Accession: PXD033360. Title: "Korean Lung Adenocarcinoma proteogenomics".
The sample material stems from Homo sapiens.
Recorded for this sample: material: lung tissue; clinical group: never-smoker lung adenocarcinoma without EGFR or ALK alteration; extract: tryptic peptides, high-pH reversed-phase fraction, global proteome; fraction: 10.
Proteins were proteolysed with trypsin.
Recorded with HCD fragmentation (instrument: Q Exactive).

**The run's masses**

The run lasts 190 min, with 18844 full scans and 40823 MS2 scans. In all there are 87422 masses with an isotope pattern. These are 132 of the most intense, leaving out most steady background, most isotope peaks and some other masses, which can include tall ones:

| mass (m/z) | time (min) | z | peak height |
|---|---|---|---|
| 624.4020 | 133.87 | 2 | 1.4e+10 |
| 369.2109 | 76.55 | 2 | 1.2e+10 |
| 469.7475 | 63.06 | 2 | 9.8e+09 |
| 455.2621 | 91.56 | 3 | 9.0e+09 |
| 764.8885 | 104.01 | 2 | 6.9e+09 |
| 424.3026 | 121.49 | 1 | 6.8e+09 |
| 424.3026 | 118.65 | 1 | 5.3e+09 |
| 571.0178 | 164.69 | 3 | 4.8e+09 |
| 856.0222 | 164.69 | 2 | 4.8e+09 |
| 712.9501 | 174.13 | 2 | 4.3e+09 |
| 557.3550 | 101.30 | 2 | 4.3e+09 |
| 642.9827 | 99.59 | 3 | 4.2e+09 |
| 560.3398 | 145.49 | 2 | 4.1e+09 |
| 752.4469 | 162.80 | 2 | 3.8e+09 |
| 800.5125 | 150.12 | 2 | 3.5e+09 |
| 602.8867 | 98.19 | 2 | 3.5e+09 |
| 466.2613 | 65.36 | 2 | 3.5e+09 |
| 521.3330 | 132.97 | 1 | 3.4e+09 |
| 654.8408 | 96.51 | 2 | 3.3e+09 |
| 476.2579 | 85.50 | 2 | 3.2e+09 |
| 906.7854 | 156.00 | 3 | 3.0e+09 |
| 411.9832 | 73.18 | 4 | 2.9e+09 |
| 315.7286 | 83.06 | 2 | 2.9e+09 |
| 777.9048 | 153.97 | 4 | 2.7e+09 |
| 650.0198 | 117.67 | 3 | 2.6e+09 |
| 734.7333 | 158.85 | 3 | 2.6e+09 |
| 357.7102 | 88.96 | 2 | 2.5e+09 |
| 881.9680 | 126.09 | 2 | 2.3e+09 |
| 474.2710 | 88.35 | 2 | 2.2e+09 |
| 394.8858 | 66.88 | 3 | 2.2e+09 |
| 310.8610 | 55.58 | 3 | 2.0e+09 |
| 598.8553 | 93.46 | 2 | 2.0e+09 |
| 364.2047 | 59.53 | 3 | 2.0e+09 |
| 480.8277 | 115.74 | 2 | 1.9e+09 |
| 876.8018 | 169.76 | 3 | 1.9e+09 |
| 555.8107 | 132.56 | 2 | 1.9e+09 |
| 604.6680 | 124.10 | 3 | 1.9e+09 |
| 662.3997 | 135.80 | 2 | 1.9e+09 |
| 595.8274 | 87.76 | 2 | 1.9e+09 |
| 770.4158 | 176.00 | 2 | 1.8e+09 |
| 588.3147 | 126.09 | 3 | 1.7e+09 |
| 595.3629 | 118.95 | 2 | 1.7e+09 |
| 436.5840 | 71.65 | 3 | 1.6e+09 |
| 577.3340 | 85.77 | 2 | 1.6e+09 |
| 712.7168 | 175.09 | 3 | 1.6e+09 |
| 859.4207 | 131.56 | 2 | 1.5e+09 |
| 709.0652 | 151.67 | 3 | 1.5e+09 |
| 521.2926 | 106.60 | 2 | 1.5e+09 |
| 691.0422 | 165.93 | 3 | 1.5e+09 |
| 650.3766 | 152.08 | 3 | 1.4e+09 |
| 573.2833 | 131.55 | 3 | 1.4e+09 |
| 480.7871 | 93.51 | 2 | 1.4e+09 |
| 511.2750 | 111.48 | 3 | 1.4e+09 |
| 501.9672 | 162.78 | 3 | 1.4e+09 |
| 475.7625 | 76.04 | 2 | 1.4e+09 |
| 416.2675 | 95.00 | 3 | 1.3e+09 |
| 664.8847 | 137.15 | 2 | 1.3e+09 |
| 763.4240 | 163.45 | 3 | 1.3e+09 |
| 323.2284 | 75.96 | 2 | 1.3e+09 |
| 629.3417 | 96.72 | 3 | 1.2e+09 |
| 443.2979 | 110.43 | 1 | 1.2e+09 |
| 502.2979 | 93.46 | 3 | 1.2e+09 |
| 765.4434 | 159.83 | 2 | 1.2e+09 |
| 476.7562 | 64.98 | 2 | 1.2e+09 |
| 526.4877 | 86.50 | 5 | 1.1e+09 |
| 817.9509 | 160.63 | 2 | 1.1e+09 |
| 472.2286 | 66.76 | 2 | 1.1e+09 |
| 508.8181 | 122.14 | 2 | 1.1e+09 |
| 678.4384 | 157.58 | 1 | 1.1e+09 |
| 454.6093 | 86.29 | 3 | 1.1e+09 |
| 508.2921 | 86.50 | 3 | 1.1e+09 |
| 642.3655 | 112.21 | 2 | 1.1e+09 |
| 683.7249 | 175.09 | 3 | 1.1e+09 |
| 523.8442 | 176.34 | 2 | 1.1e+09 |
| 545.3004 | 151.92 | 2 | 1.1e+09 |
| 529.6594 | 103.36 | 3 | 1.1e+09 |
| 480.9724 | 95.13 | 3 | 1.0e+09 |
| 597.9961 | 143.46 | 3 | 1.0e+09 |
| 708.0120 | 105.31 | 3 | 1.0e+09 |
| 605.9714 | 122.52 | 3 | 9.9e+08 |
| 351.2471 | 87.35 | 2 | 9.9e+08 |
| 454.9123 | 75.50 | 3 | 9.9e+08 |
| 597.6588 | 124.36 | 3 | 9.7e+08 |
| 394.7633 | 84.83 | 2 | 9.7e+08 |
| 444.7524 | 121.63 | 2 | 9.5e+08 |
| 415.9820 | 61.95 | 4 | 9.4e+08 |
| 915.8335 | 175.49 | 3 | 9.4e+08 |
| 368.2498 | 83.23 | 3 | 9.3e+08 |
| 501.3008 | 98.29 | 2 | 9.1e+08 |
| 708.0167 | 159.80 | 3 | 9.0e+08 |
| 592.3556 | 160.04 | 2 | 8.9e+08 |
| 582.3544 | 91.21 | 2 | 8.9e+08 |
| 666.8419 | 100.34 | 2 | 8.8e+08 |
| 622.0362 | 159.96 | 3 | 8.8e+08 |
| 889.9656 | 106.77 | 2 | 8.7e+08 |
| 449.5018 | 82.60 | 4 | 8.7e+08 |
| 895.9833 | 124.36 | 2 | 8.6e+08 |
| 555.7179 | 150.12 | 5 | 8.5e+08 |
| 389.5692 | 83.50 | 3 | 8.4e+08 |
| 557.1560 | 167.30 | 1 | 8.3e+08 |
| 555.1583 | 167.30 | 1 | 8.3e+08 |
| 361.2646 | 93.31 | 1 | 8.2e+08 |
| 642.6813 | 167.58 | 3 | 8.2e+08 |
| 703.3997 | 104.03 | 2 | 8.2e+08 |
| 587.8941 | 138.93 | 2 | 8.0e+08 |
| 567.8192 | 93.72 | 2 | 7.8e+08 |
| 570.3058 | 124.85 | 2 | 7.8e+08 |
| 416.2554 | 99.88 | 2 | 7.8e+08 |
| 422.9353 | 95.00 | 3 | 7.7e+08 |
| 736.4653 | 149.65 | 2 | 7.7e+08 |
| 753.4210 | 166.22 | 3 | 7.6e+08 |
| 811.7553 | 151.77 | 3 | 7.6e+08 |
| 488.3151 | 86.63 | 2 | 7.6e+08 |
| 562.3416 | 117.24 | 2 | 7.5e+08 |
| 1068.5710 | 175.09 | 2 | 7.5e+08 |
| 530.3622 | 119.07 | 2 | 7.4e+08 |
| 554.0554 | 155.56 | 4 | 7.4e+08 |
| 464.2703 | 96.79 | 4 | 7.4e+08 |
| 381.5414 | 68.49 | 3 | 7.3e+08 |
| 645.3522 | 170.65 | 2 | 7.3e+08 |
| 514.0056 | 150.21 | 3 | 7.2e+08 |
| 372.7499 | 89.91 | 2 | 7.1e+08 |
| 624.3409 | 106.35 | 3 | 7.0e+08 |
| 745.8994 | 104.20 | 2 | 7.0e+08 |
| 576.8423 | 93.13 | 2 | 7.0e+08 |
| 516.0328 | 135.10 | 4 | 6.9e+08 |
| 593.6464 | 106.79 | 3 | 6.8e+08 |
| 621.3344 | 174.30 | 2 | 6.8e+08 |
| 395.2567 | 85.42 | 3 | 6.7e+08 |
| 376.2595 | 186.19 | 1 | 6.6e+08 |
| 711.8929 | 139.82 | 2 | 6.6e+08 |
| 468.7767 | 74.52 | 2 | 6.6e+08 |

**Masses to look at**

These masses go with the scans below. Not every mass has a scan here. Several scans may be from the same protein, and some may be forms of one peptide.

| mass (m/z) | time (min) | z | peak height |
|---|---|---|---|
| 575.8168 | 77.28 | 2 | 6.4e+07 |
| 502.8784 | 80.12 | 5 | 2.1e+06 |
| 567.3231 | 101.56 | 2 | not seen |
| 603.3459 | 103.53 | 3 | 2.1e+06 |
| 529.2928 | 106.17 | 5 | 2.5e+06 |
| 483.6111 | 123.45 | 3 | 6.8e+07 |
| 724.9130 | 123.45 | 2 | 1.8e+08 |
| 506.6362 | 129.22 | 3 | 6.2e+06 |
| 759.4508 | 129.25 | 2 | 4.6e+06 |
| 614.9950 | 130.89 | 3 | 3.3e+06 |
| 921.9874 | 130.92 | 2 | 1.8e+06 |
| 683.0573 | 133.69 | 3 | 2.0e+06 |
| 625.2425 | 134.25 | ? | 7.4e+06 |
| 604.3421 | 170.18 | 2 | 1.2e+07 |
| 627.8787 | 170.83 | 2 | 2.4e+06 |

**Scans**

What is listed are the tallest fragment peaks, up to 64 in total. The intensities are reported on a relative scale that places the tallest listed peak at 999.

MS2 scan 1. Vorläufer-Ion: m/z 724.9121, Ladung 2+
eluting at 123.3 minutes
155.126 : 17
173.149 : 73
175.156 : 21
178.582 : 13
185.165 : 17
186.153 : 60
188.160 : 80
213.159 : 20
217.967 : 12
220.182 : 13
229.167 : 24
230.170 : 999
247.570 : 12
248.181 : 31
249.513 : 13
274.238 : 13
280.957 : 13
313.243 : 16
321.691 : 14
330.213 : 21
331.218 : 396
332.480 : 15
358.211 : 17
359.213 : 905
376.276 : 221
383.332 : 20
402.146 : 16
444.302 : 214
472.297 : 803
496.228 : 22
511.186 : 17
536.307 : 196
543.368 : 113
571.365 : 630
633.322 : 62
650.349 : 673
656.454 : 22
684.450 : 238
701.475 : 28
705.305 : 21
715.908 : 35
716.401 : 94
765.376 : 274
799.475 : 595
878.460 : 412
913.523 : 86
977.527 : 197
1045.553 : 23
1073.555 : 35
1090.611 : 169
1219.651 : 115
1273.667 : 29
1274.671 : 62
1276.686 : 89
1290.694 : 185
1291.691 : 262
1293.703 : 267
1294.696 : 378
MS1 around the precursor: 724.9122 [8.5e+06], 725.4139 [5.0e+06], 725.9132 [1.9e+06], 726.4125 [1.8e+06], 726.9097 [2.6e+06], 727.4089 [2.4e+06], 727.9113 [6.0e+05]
Matches:
- [TMT6plex]-ELVLDNC[Carbamidomethyl]K[TMT6plex] - high
Source protein: Acidic leucine-rich nuclear phosphoprotein 32 family member B (ANP32B, Q92688)
Peak assignments: int LV-CO 185.17, int LV 213.16, whole tag 230.17, a1 331.22, b1 359.21, y1 376.28, a2 444.30, b2 472.30, y2 536.31, a3 543.37, b3 571.37, y3-NH3 633.32, y3 650.35, a4 656.45, b4 684.45, prec-H2O++ 715.91, prec-NH3++ 716.40, y4 765.38, b5 799.48, y5 878.46, b6 913.52, y6 977.53, a7 1045.55, b7 1073.56, y7 1090.61

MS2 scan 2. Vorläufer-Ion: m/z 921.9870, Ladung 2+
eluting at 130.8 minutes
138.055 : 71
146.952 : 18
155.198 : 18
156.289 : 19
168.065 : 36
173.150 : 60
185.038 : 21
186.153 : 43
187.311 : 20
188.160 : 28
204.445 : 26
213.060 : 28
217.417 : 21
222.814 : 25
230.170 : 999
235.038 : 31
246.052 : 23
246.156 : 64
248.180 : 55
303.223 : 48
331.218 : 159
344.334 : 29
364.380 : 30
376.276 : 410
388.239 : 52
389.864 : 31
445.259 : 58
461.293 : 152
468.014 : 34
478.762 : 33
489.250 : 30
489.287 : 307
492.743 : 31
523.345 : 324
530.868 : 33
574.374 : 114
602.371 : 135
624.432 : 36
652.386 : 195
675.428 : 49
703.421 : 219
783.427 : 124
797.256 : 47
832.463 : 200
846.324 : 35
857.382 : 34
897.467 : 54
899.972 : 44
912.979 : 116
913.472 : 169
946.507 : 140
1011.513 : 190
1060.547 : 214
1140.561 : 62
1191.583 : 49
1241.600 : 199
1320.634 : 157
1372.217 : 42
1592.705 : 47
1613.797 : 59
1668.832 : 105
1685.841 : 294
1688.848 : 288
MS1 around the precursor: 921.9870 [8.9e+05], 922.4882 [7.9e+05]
Matches:
- [TMT6plex]-TGTLTENNMEFK[TMT6plex] - high
Source protein: Phospholipid-transporting ATPase IH (ATP11A, P98196)
Peak assignments: whole tag 230.17, a1 303.22, b1 331.22, y1 376.28, b2 388.24, a3 461.29, b3 489.29, y2 523.35, a4 574.37, b4 602.37, y3 652.39, a5 675.43, b5 703.42, y4 783.43, b6 832.46, y5 897.47, prec-H2O++ 912.98, prec-NH3++ 913.47, b7 946.51, y6 1011.51, b8 1060.55, y7 1140.56, b9 1191.58, y8 1241.60, b10 1320.63

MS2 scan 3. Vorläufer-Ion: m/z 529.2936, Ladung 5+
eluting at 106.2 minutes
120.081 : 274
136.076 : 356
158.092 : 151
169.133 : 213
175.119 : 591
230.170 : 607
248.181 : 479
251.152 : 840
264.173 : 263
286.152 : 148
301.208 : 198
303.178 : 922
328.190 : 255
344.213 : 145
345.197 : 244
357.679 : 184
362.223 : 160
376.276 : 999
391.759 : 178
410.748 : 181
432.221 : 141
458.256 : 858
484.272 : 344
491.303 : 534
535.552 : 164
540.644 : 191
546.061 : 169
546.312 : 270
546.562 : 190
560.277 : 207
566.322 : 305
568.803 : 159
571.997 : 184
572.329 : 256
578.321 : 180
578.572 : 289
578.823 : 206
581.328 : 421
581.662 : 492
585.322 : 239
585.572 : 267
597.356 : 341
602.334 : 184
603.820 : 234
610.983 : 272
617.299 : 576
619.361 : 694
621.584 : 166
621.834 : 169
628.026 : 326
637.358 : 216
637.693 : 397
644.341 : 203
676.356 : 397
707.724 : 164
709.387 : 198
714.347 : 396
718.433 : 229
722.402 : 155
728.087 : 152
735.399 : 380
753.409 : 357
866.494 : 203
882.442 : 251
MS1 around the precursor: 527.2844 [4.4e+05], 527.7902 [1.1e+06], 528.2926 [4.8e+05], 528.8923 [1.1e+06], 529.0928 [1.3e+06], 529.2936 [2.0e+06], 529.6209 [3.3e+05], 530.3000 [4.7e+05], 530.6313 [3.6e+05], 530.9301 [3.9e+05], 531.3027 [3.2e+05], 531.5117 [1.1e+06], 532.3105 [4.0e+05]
Matches:
- [TMT6plex]-DRIPVYSAFRAPRPAPGGAEQR selected as M+2 - high
Source protein: Endonuclease domain-containing 1 protein (ENDOD1, O94919)
Peak assignments: imm(F) 120.08, imm(Y) 136.08, y1-NH3 158.09, y1 175.12, whole tag 230.17, b2++ 251.15, y2-NH3 286.15, y2 303.18, b1 345.20, y7++ 357.68, y3 432.22, b2-NH3 484.27, y5 560.28, b8++ 566.32, b3-NH3 597.36, y12++ 603.82, y17+++ 610.98, y6 617.30, y19+++ 676.36, b10-NH3++ 709.39, y7 714.35, y9 882.44

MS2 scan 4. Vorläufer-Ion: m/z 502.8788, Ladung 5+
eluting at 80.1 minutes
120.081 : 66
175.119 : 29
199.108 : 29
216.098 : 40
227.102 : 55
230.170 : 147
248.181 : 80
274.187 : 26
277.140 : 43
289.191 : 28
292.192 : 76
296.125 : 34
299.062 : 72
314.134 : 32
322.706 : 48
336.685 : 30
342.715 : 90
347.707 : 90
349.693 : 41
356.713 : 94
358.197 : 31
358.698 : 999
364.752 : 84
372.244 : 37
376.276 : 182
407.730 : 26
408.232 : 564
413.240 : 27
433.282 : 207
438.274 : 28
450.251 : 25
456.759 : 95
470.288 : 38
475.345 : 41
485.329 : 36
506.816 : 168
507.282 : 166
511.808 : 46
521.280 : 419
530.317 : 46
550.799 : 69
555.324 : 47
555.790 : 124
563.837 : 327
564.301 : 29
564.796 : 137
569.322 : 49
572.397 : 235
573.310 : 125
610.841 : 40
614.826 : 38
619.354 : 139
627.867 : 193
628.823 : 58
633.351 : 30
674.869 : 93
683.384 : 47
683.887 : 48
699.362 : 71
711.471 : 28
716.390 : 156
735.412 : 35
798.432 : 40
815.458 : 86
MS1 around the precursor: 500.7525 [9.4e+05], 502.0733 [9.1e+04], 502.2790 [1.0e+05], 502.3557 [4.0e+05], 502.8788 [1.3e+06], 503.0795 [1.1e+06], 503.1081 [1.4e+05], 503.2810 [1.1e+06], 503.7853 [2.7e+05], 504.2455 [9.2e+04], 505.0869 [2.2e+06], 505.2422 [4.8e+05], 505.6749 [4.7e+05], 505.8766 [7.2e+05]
Matches:
- [TMT6plex]-RNTDVPESQQNFHRPVK[TMT6plex] - high
Source protein: PHD finger protein 3 (PHF3, Q92576)
Peak assignments: imm(F) 120.08, int PE-CO 199.11, int NT 216.10, int PE 227.10, whole tag 230.17, y5+++ 289.19, int PES-H2O 296.13, int PES 314.13, b4-H2O++ 349.69, b4++ 358.70, y4++ 364.75, y1 376.28, b5++ 408.23, y5++ 433.28, b6++ 456.76, y2 475.35, y6++ 506.82, b7++ 521.28, y7-NH3++ 555.32, b8-H2O++ 555.79, y7++ 563.84, b8++ 564.80, y3 572.40, y8-NH3++ 619.35, y8++ 627.87, b9++ 628.82, y9-NH3++ 683.38, y9-NH3++ 13C 683.89, b4-NH3 699.36, y4-NH3 711.47, b4 716.39, y10++ 735.41, b5-NH3 798.43, b5 815.46

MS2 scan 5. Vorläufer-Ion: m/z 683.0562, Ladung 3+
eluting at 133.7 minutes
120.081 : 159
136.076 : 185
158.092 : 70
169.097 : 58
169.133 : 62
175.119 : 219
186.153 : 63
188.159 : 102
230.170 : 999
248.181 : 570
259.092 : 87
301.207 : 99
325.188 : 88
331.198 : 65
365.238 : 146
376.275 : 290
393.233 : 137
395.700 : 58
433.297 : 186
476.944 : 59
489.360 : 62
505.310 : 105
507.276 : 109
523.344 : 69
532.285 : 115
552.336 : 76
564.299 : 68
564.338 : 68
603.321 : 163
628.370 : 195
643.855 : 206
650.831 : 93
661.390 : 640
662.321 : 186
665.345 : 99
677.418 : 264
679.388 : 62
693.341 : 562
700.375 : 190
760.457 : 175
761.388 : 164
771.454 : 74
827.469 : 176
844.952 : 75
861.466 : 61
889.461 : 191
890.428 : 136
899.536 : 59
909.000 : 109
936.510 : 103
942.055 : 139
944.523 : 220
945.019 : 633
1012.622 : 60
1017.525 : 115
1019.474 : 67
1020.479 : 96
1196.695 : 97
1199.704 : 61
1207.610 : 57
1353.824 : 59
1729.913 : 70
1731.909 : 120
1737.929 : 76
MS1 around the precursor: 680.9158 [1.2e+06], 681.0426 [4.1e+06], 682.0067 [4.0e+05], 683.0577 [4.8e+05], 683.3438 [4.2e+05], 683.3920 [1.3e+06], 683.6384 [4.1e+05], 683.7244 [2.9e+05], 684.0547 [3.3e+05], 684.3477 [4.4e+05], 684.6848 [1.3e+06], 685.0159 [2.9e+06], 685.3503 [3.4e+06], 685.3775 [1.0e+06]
Matches:
- [TMT6plex]-YNGEPVQIRVPMGK[TMT6plex] selected as M+1 - high
Source protein: Villin-1 (VIL1, P09327)
Peak assignments: imm(Y) 136.08, whole tag 230.17, int PVQ 325.19, y4++ 331.20, a1 365.24, y1 376.28, b1 393.23, y2 433.30, b2 507.28, b3 564.30, y3 564.34, b9++ 643.86, y4 661.39, a4 665.35, y10++ 677.42, b4 693.34, y5 760.46, y13++ 827.47, a6 861.47, b6 889.46, y6-NH3 899.54, y7-NH3 1012.62, b7 1017.53, y10 1353.82

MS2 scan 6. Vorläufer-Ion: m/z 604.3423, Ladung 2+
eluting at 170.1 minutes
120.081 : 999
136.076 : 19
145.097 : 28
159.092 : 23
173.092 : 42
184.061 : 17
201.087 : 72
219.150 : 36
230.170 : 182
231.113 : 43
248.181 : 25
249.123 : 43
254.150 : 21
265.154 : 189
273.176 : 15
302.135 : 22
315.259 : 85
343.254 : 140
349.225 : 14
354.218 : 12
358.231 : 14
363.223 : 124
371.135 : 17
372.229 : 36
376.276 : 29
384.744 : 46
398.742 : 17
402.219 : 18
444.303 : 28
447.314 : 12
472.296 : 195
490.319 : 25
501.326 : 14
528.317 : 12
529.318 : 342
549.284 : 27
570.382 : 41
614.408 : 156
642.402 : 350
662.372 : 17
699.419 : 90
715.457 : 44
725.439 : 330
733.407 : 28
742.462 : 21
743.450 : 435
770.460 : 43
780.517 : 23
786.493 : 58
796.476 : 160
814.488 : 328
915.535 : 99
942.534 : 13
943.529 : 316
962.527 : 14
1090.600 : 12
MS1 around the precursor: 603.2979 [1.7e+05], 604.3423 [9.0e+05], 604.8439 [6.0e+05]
Matches:
- [TMT6plex]-IEGLTAEFV - high
Source protein: Acidic leucine-rich nuclear phosphoprotein 32 family member B (ANP32B, Q92688)
Peak assignments: imm(F) 120.08, int TA-CO 145.10, int TA 173.09, int AE 201.09, whole tag 230.17, y2 265.15, int TAE 302.14, a1 315.26, b1 343.25, a2 444.30, b2 472.30, a3 501.33, b3 529.32, a4 614.41, b4 642.40, a5 715.46, b5-H2O 725.44, b5 743.45, a6 786.49, b6-H2O 796.48, b6 814.49, a7 915.54, b7 943.53, b8 1090.60

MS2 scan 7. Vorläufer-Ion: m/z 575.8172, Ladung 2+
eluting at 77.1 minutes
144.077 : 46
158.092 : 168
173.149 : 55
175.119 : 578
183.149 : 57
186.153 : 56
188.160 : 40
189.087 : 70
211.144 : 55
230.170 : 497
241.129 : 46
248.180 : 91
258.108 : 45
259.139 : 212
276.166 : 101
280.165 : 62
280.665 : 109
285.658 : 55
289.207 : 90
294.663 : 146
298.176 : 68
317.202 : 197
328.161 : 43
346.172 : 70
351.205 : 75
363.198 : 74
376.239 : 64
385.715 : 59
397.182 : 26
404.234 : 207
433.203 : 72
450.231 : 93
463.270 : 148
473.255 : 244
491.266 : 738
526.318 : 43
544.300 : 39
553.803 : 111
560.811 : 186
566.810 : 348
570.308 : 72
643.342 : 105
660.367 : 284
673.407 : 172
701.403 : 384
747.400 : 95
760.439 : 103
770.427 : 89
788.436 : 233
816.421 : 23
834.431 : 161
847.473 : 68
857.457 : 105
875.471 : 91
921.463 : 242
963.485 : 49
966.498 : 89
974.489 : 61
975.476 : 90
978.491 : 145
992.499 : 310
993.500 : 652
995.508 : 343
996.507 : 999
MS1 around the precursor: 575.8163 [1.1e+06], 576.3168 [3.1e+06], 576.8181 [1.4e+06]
Matches:
- [TMT6plex]-SSSPLSSTR - high
Source protein: Endonuclease domain-containing 1 protein (ENDOD1, O94919)
Peak assignments: y1-NH3 158.09, y1 175.12, int PL-CO 183.15, int ST 189.09, int PL 211.14, whole tag 230.17, y2-NH3 259.14, y2 276.17, int SPL-H2O 280.17, a1 289.21, int SPL 298.18, b1 317.20, y3-NH3 346.17, y3 363.20, a2 376.24, b2 404.23, y4-NH3 433.20, y4 450.23, a3 463.27, b3-H2O 473.26, b3 491.27, prec-H2O++ 566.81, b4-H2O 570.31, y6-NH3 643.34, y6 660.37, a5 673.41, b5 701.40, y7 747.40, a6 760.44, b6-H2O 770.43, b6 788.44, y8-H2O 816.42, y8 834.43, a7 847.47, b7-H2O 857.46, b7 875.47

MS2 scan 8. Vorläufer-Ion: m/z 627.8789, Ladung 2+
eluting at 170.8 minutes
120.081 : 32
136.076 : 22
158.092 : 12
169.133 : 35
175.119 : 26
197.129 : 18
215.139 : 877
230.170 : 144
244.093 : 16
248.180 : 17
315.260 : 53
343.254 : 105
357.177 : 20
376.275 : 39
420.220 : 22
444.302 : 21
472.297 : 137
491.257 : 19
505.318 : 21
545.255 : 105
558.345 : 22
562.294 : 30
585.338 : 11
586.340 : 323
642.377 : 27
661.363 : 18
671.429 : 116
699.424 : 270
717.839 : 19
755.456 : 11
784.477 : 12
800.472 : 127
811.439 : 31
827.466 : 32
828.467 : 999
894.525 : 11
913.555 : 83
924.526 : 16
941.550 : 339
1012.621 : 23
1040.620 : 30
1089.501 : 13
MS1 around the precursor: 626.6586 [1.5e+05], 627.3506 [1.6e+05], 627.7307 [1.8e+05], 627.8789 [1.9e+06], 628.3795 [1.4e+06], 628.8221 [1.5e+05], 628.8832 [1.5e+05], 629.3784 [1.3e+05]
Matches:
- [TMT6plex]-IENLELVPV - high
Source protein: Villin-1 (VIL1, P09327) (or a close relative)
Peak assignments: y2-H2O 197.13, y2 215.14, whole tag 230.17, int EN 244.09, a1 315.26, b1 343.25, int ENL 357.18, a2 444.30, b2 472.30, a3 558.35, b3 586.34, a4 671.43, b4 699.42, a5 800.47, b5-NH3 811.44, b5 828.47, a6 913.56, b6-NH3 924.53, b6 941.55, a7 1012.62, b7 1040.62

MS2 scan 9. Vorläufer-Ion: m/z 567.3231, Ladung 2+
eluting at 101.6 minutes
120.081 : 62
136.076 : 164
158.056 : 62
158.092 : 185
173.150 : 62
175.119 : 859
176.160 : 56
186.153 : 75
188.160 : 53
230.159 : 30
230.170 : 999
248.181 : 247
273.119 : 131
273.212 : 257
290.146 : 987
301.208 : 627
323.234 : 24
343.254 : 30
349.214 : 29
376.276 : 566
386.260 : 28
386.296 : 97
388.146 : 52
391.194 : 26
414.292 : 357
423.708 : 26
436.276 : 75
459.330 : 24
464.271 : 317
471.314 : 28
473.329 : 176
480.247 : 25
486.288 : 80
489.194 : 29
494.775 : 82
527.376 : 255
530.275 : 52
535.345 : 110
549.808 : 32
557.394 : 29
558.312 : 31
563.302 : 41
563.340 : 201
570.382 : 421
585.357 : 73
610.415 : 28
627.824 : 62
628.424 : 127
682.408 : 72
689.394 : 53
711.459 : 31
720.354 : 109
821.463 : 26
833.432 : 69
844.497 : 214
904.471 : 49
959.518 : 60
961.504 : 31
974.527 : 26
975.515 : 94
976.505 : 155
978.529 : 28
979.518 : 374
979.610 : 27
Matches:
- [TMT6plex]-AILTTDDR - high
Source protein: Flavin-containing monooxygenase 5 (FMO5, P49326)
Peak assignments: y1-NH3 158.09, y1 175.12, whole tag 230.17, y2-NH3 273.12, a1 273.21, y2 290.15, b1 301.21, a2 386.30, y3-NH3 388.15, b2 414.29, y4-NH3 489.19, b3 527.38, prec-H2O++ 558.31, b4-H2O 610.42, b4 628.42, b5-H2O 711.46, y6 720.35, y7 833.43, b6 844.50, b7 959.52

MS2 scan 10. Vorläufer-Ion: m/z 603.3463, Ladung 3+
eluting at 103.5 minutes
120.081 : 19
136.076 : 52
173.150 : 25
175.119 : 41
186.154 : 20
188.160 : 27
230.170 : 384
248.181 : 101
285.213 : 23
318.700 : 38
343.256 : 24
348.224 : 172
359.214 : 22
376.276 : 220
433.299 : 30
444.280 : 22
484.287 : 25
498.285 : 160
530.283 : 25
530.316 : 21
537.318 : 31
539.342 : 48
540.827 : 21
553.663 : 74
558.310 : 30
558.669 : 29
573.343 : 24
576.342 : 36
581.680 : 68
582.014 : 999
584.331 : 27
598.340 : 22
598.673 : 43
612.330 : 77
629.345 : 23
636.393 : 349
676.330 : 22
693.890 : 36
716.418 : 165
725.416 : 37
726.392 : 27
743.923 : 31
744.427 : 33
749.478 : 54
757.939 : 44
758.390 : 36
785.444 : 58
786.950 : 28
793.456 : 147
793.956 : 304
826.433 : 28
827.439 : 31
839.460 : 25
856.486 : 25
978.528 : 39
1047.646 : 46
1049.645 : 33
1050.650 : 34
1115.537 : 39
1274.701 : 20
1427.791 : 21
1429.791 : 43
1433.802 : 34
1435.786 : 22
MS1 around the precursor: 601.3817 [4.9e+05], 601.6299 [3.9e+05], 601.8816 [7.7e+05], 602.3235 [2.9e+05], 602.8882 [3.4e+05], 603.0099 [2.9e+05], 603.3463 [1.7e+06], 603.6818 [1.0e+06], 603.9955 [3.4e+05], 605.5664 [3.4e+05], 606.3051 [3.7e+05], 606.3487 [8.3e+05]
Matches:
- [TMT6plex]-M[Oxidation]GQNLNRIPYK[TMT6plex] - high
Source protein: Scaffold protein ILK (ILK, Q13418)
Peak assignments: imm(Y) 136.08, whole tag 230.17, y3++ 318.70, y1 376.28, b3-CH4SO 498.29, b7++ 530.28, y2 539.34, prec-CH4SO+++ 582.01, b4-CH4SO 612.33, y3 636.39, b4 676.33, y10++ 716.42, b5-CH4SO 725.42, y4 749.48, b6-CH4SO 839.46
Probable second peptide in the scan: [TMT6plex]-EAQAELEDYRK[TMT6plex] (3+, m/z 603.99): b3 558.31, b4 629.35, b5 758.39, b8 1115.54

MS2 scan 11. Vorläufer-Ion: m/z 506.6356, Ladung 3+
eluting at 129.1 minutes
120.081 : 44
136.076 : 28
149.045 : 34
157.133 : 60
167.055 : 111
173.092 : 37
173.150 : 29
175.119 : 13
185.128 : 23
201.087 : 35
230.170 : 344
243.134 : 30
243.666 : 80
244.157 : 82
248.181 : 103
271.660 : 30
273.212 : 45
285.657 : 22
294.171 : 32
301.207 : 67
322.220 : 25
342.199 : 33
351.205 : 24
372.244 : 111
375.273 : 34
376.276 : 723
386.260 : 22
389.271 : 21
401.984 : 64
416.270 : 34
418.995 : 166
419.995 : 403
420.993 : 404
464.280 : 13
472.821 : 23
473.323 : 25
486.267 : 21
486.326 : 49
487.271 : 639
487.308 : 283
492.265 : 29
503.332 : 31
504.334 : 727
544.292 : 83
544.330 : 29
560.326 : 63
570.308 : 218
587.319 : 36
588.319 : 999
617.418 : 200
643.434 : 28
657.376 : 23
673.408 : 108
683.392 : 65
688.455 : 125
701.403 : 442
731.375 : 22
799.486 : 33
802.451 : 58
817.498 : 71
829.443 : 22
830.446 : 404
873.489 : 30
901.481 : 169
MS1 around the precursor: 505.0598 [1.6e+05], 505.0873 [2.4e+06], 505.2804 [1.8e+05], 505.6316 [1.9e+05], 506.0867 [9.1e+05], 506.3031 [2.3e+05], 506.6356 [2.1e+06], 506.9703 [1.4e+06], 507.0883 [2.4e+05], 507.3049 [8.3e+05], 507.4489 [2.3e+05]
Matches:
- [TMT6plex]-AADTIEALQK[TMT6plex] - high
Source protein: Phospholipid-transporting ATPase IH (ATP11A, P98196)
Peak assignments: int AL-CO 157.13, int EA-CO 173.09, int AL 185.13, int EA 201.09, whole tag 230.17, int IE 243.13, y2-NH3++ 244.16, a1 273.21, b1 301.21, b2 372.24, y1 376.28, y2-H2O 486.33, b3 487.27, y2-NH3 487.31, y2 504.33, a4 560.33, b4-H2O 570.31, b4 588.32, y3 617.42, a5 673.41, b5-H2O 683.39, y4 688.46, b5 701.40, y5-H2O 799.49, a6 802.45, y5 817.50, b6 830.45, a7 873.49, b7 901.48

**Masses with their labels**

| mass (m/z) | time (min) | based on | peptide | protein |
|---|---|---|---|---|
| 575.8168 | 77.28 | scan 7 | [TMT6plex]-SSSPLSSTR | ENDOD1 |
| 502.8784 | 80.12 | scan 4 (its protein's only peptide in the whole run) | [TMT6plex]-RNTDVPESQQNFHRPVK[TMT6plex] | PHF3 (rests on one peptide) |
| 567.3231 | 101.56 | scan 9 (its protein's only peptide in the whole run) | [TMT6plex]-AILTTDDR | FMO5 (rests on one peptide) |
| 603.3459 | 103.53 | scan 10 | [TMT6plex]-M[Oxidation]GQNLNRIPYK[TMT6plex] | ILK |
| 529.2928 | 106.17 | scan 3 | [TMT6plex]-DRIPVYSAFRAPRPAPGGAEQR selected as M+2 | ENDOD1 |
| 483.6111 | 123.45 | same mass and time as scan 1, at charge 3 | [TMT6plex]-ELVLDNC[Carbamidomethyl]K[TMT6plex] | ANP32B |
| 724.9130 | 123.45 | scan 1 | [TMT6plex]-ELVLDNC[Carbamidomethyl]K[TMT6plex] | ANP32B |
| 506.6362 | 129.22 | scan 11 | [TMT6plex]-AADTIEALQK[TMT6plex] | ATP11A |
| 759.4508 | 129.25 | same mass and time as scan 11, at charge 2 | [TMT6plex]-AADTIEALQK[TMT6plex] | ATP11A |
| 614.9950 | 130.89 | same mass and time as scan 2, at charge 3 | [TMT6plex]-TGTLTENNMEFK[TMT6plex] | ATP11A |
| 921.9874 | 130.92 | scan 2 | [TMT6plex]-TGTLTENNMEFK[TMT6plex] | ATP11A |
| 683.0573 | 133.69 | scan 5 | [TMT6plex]-YNGEPVQIRVPMGK[TMT6plex] selected as M+1 | VIL1 |
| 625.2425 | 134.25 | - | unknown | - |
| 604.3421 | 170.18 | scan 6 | [TMT6plex]-IEGLTAEFV | ANP32B |
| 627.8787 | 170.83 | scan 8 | [TMT6plex]-IENLELVPV | VIL1 (or a close relative) |

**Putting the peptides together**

- Scans 1 and 6: 2 peptides of Acidic leucine-rich nuclear phosphoprotein 32 family member B (ANP32B, Q92688). These scans cover residues 21-28 and 34-42 of its 251 residues.
- Scans 2 and 11: 2 peptides of Phospholipid-transporting ATPase IH (ATP11A, P98196). These scans cover residues 416-427 and 669-678 of its 1134 residues.
- Scans 3 and 7: 2 peptides of Endonuclease domain-containing 1 protein (ENDOD1, O94919). These scans cover residues 73-94 and 301-309 of its 500 residues.
- Scans 5 and 8: 2 peptides of Villin-1 (VIL1, P09327). These scans cover residues 405-413 and 470-483 of its 827 residues. 1 of the peptides could also come from a close relative.